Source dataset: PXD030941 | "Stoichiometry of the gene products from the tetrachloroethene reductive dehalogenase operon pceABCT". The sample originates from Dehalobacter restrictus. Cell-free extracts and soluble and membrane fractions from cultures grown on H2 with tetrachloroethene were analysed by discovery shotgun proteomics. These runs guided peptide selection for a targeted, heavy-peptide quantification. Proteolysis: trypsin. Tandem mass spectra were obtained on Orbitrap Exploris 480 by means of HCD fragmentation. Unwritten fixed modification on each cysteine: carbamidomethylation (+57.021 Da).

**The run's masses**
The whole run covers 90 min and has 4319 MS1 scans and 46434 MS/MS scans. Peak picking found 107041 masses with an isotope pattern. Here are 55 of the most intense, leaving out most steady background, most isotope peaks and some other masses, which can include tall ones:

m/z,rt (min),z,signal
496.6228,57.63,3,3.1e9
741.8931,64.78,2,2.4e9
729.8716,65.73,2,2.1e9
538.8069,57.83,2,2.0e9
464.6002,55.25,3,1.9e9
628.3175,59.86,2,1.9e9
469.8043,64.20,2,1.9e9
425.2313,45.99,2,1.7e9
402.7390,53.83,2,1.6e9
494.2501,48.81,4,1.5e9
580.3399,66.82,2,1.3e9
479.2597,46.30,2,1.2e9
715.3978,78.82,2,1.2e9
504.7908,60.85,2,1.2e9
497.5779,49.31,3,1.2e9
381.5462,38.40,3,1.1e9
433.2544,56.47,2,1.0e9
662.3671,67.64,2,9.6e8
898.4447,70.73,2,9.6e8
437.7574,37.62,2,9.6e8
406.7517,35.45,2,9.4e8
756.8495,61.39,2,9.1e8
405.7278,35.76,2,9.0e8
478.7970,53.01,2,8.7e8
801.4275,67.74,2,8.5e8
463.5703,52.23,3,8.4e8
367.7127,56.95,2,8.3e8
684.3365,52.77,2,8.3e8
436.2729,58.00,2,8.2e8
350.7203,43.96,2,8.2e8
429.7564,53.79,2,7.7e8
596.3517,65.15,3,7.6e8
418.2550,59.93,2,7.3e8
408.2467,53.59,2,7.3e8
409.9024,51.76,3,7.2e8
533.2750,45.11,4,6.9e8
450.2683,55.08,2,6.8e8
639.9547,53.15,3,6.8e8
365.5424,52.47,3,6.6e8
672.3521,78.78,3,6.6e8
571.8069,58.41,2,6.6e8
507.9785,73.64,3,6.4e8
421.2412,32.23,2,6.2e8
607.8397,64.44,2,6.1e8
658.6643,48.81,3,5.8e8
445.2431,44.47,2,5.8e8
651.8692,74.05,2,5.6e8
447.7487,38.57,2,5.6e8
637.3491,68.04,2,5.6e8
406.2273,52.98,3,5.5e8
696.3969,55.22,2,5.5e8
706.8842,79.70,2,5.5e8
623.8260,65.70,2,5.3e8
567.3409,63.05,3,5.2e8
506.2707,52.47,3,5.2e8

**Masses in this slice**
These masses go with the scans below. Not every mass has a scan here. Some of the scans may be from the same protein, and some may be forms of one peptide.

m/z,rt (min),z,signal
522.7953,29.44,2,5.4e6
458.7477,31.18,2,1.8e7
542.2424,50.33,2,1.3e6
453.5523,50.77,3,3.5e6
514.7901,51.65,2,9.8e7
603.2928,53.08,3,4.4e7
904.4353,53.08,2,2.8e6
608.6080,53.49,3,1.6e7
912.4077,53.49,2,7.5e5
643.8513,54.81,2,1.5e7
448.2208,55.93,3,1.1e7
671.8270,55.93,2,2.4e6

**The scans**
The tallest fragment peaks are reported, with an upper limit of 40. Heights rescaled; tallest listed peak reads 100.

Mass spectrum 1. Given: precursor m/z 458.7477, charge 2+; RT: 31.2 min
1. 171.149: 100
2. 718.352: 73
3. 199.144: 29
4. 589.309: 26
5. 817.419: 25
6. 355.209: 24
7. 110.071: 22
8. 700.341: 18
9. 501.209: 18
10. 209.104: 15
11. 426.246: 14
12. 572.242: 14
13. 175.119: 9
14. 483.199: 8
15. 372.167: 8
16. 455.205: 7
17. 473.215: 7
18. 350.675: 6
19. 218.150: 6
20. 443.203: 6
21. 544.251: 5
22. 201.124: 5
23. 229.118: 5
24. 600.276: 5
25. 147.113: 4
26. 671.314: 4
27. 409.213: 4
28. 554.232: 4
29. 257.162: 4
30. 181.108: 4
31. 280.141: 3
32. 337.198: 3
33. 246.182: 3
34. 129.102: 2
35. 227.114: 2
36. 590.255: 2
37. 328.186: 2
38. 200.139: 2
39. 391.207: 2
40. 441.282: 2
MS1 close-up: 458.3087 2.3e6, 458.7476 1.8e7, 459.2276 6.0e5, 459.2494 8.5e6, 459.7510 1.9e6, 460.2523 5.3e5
Proposed peptide: VVEYAHAK 99%
Assignments: imm(H) 110.071, y(1)-H2O 129.102, y(1) 147.113, a(2) 171.149, internal AH-CO 181.108, b(2) 199.144, y(2)-H2O 200.139, y(2)-NH3 201.124, internal AH 209.104, y(2) 218.150, internal VE 229.118, internal AHA 280.141, b(3) 328.186, y(3)-H2O 337.198, y(6)-H2O^2+ 350.675, y(3) 355.209, internal YAH 372.167, y(7)^2+ 409.213, y(4) 426.246, internal YAHA 443.203, internal EYAH 501.209, y(5) 589.309, y(6)-H2O 700.341, y(6) 718.352, y(7) 817.419

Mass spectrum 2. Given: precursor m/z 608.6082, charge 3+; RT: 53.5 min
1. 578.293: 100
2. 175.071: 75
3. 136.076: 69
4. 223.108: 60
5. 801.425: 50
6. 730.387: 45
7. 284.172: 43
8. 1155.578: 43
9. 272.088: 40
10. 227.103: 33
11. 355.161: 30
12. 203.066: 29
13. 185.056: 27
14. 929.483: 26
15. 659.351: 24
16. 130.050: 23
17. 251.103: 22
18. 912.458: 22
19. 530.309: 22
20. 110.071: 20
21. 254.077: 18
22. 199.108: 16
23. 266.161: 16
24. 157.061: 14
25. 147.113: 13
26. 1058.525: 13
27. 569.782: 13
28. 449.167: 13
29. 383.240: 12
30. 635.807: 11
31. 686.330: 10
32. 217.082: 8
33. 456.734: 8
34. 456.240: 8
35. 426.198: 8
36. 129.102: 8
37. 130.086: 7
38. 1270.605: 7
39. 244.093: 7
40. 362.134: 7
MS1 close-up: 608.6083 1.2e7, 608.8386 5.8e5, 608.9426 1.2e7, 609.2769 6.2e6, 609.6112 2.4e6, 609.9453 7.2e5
Proposed peptide: DSSYTDPEQAAEFVHK 99%
Assignments: imm(H) 110.071, y(1)-H2O 129.102, y(1)-NH3 130.086, imm(Y) 136.076, y(1) 147.113, a(2) 175.071, b(2)-H2O 185.056, internal PE-CO 199.108, b(2) 203.066, internal TD 217.082, internal SY-CO 223.108, internal PE 227.103, internal SY 251.103, y(2)-H2O 266.161, b(3)-H2O 272.088, y(2) 284.172, internal PEQ 355.161, y(3) 383.240, internal PEQA 426.198, y(8)-H2O^2+ 456.240, y(8)-NH3^2+ 456.734, y(4) 530.309, y(10)-NH3^2+ 569.782, y(10)^2+ 578.293, y(11)^2+ 635.807, y(5) 659.351, y(12)^2+ 686.330, y(6) 730.387, y(7) 801.425, y(8)-NH3 912.458, y(8) 929.483, y(9) 1058.525, y(10) 1155.578, y(11) 1270.605

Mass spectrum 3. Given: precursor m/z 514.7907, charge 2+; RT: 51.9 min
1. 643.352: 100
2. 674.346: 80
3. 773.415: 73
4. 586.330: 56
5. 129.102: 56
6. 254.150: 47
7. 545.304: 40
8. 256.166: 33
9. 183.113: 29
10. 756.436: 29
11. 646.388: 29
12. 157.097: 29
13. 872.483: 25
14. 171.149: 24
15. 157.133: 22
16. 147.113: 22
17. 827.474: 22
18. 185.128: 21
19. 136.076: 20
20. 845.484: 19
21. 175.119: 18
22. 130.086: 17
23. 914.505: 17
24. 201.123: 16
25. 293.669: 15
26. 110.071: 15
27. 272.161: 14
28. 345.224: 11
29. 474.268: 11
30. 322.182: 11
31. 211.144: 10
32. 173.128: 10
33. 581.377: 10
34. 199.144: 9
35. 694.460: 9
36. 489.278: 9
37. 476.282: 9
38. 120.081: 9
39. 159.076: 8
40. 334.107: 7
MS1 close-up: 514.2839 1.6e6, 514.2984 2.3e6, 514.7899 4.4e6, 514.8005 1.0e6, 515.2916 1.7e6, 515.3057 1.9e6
Proposed peptide: GVVVEAELGR 99%
Assignments: a(2) 129.102, b(2) 157.097, y(1) 175.119, b(3) 256.166, y(3) 345.224, y(4) 474.268, y(5) 545.304, y(6) 674.346, y(7) 773.415, y(8) 872.483
Probably co-isolated: LSALGPGGLSR, charge 2, m/z 514.30; its peaks: b(2) 201.123, b(3) 272.161, y(5) 489.278, y(6) 586.330, y(7) 643.352, y(8) 756.436, y(9) 827.474, y(10) 914.505

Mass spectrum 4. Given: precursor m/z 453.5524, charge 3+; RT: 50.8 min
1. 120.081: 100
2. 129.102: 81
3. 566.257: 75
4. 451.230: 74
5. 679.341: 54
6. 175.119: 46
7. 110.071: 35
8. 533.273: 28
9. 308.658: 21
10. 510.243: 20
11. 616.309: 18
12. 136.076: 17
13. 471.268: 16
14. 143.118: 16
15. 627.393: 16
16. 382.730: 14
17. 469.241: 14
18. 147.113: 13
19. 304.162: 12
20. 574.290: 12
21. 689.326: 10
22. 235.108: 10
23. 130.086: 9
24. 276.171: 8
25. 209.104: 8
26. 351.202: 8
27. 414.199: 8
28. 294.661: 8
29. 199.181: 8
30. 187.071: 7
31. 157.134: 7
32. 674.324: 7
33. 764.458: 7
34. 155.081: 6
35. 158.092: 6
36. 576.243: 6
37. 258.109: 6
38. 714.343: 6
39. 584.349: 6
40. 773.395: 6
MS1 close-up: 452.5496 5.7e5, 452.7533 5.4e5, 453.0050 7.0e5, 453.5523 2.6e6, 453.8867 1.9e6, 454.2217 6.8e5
Proposed peptide: FKGEAM[Oxidation]LDFER 98%
Assignments: imm(F) 120.081, y(1)-NH3 158.092, y(1) 175.119, internal GE 187.071, internal GEA 258.109, b(2) 276.171, y(2) 304.162, y(3) 451.230, b(5) 533.273, y(4) 566.257, b(6)-CH4SO 616.309, y(5) 679.341

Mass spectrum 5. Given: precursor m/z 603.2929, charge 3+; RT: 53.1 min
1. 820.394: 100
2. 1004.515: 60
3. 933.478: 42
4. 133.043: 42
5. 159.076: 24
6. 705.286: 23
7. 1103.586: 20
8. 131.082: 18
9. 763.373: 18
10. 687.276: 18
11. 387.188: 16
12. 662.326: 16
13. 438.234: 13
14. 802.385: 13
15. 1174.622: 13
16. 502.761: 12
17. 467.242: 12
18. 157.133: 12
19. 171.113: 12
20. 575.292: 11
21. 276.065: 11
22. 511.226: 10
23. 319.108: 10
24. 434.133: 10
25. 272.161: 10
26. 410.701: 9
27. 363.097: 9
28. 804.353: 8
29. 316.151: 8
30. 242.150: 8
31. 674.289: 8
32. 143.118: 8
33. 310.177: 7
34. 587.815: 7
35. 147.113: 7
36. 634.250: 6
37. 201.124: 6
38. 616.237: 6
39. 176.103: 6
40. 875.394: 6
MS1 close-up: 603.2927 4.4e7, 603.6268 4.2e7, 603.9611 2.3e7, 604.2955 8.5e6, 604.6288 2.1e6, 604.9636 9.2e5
Proposed peptide: TGCDSLAVAIGTSHGAYK 99%
Assignments: a(2) 131.082, imm(C(cam)) 133.043, internal AV-CO 143.118, y(1) 147.113, b(2) 159.076, internal AV 171.113, internal SL 201.124, internal AVA 242.150, internal SLA 272.161, internal CD 276.065, y(2) 310.177, internal DSL 316.151, b(3) 319.108, internal CDS 363.097, internal DSLA 387.188, y(8)^2+ 410.701, b(4) 434.133, y(4) 438.234, y(9)^2+ 467.242, y(10)^2+ 502.761, y(5) 575.292, y(12)^2+ 587.815, b(6)-H2O 616.237, b(6) 634.250, y(6) 662.326, b(7)-H2O 687.276, b(7) 705.286, y(7) 763.373, y(8)-H2O 802.385, b(8) 804.353, y(8) 820.394, b(9) 875.394, y(9) 933.478, y(10) 1004.515, y(11) 1103.586, y(12) 1174.622

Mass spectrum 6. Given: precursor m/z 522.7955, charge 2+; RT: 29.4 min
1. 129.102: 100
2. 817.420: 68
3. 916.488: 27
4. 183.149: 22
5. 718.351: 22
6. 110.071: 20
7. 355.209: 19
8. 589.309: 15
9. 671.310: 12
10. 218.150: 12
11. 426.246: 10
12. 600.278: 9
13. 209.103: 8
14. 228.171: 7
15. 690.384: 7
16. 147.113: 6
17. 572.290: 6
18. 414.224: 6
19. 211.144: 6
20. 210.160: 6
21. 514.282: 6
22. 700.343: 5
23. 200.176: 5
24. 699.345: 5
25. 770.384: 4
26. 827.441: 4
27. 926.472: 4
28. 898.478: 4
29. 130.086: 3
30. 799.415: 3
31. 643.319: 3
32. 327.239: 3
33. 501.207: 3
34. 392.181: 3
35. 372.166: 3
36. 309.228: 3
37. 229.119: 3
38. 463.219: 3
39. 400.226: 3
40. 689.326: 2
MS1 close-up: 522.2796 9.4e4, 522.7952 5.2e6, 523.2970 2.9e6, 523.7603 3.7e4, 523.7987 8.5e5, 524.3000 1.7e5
Compared with scan 1, this peptide measures about 128.10 Da heavier. The peaks in common include scan 1's y(1), y(2), y(3), y(4), y(5), y(6) and y(7). Shifted by that mass: scan 1's b(2) to 327.239 (b(3) here).
Proposed peptide: KVVEYAHAK 99%
Assignments: imm(H) 110.071, y(1)-H2O 129.102, y(1)-NH3 130.086, y(1) 147.113, a(2) 200.176, internal AH 209.103, b(2)-H2O 210.160, b(2)-NH3 211.144, y(2) 218.150, b(2) 228.171, internal VE 229.119, b(3)-H2O 309.228, b(3) 327.239, y(3) 355.209, internal YAH 372.166, internal VEY 392.181, b(7)^2+ 414.224, y(4) 426.246, internal VEYA 463.219, internal EYAH 501.207, p-NH3^2+ 514.282, y(5) 589.309, b(6) 690.384, y(6)-H2O 700.343, y(6) 718.351, y(7)-H2O 799.415, y(7) 817.420, b(7) 827.441, b(8) 898.478, y(8) 916.488

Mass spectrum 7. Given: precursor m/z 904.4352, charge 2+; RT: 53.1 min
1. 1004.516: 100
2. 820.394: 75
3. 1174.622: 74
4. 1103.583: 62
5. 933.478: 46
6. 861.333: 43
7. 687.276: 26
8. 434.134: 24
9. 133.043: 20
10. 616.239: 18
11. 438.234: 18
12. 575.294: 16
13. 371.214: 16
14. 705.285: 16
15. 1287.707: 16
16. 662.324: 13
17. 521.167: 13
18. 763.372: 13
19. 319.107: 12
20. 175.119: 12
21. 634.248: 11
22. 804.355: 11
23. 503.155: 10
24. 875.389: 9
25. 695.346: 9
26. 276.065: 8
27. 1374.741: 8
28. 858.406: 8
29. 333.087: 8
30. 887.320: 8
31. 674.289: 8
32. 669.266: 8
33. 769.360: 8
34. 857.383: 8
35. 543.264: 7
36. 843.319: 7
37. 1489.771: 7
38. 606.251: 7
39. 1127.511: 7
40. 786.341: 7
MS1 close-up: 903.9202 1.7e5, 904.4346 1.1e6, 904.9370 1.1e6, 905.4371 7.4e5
Same neutral mass as scan 5, at another charge and at about the same time. Shared peaks include that scan's y(5), y(6), y(7), y(8), y(9), y(10), y(11) and y(12).
Proposed peptide: TGCDSLAVAIGTSHGAYK 99%
Assignments: imm(C(cam)) 133.043, internal CD 276.065, b(3) 319.107, internal GCD 333.087, b(4) 434.134, y(4) 438.234, b(5)-H2O 503.155, b(5) 521.167, y(5) 575.294, a(6) 606.251, b(6)-H2O 616.239, b(6) 634.248, y(6) 662.324, b(7)-H2O 687.276, b(7) 705.285, y(7) 763.372, b(8)-H2O 786.341, b(8) 804.355, y(8) 820.394, b(9)-H2O 857.383, b(9) 875.389, y(9) 933.478, y(10) 1004.516, y(11) 1103.583, y(12) 1174.622, y(13) 1287.707, y(14) 1374.741, y(15) 1489.771

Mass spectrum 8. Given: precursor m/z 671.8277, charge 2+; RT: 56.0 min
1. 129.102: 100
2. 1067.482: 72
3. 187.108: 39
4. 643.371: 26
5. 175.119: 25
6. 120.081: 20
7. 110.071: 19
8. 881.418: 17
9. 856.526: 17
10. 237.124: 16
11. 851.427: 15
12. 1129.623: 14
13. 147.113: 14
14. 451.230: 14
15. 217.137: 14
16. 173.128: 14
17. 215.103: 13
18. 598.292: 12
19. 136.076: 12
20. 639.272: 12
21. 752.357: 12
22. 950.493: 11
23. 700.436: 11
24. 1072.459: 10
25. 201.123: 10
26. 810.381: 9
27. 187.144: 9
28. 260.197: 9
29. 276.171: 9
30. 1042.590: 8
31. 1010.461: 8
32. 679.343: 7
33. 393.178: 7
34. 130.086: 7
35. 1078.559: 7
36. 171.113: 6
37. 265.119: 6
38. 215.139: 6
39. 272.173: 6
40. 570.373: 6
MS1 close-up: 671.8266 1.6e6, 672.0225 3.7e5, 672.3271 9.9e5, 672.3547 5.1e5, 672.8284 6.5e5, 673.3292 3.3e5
Against scan 4, the neutral mass is about 15.99 Da lighter. Shared peaks include that scan's b(2), y(1), y(3) and y(5).
Proposed peptide: FKGEAMLDFER 99%
Assignments: imm(F) 120.081, y(1) 175.119, b(2) 276.171, y(3) 451.230, y(10)^2+ 598.292, y(5) 679.343, y(6) 810.381, y(7) 881.418, y(8) 1010.461, y(9) 1067.482

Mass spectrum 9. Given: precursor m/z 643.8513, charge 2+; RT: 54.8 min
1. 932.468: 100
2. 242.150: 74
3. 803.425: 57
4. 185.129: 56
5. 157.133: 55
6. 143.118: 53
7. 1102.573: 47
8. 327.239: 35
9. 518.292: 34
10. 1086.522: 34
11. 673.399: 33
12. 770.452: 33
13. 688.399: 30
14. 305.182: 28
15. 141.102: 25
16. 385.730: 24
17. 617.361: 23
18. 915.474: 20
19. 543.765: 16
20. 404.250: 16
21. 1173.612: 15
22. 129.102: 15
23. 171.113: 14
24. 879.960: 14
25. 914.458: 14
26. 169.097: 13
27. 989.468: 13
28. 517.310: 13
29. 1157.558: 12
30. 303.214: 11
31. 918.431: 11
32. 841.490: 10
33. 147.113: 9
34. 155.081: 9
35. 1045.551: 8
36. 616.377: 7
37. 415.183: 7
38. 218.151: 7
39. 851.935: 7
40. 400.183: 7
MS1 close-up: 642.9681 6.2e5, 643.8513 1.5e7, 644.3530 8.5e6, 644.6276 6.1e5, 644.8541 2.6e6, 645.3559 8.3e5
Proposed peptide: LAGIEDAVNVSAK 99%
Assignments: y(1)-H2O 129.102, internal GI-CO 143.118, y(1) 147.113, a(2) 157.133, internal GI 171.113, b(2) 185.129, y(2) 218.151, b(3) 242.150, y(3) 305.182, internal DAVN 400.183, y(4) 404.250, internal GIED 415.183, y(5) 518.292, y(6) 617.361, y(7) 688.399, y(8) 803.425, y(9)-H2O 914.458, y(9) 932.468, y(10) 1045.551, y(11) 1102.573, y(12) 1173.612

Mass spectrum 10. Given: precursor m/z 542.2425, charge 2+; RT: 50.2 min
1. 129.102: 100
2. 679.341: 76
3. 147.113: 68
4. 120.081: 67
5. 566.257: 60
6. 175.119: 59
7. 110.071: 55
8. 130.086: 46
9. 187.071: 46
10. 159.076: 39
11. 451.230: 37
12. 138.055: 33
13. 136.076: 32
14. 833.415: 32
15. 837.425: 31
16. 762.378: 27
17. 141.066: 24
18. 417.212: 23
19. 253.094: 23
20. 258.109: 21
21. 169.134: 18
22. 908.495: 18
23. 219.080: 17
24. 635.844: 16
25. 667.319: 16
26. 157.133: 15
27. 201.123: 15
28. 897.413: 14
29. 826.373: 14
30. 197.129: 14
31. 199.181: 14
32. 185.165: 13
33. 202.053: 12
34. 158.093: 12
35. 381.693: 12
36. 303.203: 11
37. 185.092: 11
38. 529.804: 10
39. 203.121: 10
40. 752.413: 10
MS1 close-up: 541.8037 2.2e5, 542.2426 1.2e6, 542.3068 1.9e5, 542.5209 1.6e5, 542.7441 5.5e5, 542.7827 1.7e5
Compared with scan 4, the neutral mass is about 275.16 Da lighter. Shared peaks include scan 4's y(1), y(3), y(4) and y(5). Moved by the same mass: that scan's b(5) to 258.109 (b(3) here).
Proposed peptide: GEAM[Oxidation]LDFER 99%
Assignments: imm(F) 120.081, y(1)-NH3 158.093, a(2) 159.076, y(1) 175.119, b(2) 187.071, b(3) 258.109, y(3) 451.230, y(4) 566.257, y(5) 679.341, y(6)-CH4SO 762.378, y(6) 826.373, y(7)-CH4SO 833.415, y(7) 897.413

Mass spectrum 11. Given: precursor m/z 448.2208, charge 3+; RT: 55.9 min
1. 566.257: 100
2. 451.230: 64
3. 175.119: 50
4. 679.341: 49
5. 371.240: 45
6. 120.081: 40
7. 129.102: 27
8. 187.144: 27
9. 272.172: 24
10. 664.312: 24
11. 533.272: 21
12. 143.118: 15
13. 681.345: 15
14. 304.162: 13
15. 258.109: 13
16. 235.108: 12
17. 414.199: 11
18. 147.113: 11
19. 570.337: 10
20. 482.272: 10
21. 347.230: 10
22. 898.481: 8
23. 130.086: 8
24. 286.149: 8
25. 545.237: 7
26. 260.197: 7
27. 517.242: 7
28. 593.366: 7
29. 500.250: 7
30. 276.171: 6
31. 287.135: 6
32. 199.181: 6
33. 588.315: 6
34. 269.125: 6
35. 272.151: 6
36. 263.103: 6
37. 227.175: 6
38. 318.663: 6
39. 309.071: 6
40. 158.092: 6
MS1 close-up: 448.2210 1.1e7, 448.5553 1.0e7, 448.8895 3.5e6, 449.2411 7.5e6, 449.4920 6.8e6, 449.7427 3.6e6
The same neutral mass as scan 8, at another charge and at about the same time. The peaks in common include that scan's b(2), y(1), y(3) and y(5).
Proposed peptide: FKGEAMLDFER 98%
Assignments: imm(F) 120.081, y(1)-NH3 158.092, y(1) 175.119, internal DF-CO 235.108, internal GEA 258.109, internal DF 263.103, b(2) 276.171, y(2)-H2O 286.149, y(2)-NH3 287.135, y(2) 304.162, y(3) 451.230, b(5) 533.272, y(4) 566.257, b(6) 664.312, y(5) 679.341

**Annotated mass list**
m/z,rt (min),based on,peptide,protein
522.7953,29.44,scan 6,KVVEYAHAK,fba
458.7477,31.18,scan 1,VVEYAHAK,fba
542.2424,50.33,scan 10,GEAM[Oxidation]LDFER,fba
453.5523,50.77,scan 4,FKGEAM[Oxidation]LDFER,fba
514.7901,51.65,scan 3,GVVVEAELGR,fba
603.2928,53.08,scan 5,TGCDSLAVAIGTSHGAYK,fba
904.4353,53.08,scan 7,TGCDSLAVAIGTSHGAYK,fba
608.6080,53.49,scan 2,DSSYTDPEQAAEFVHK,fba
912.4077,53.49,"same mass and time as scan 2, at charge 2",DSSYTDPEQAAEFVHK,fba
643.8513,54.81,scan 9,LAGIEDAVNVSAK,fba
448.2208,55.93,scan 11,FKGEAMLDFER,fba
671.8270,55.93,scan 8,FKGEAMLDFER,fba

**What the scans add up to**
- Scans 1, 2, 3, 4, 5, 6, 7, 8, 9, 10 and 11: 8 peptides of Class II fructose-1,6-bisphosphate aldolase (fba, A0A857DMQ4). These scans cover residues 118-194 of its 308 residues.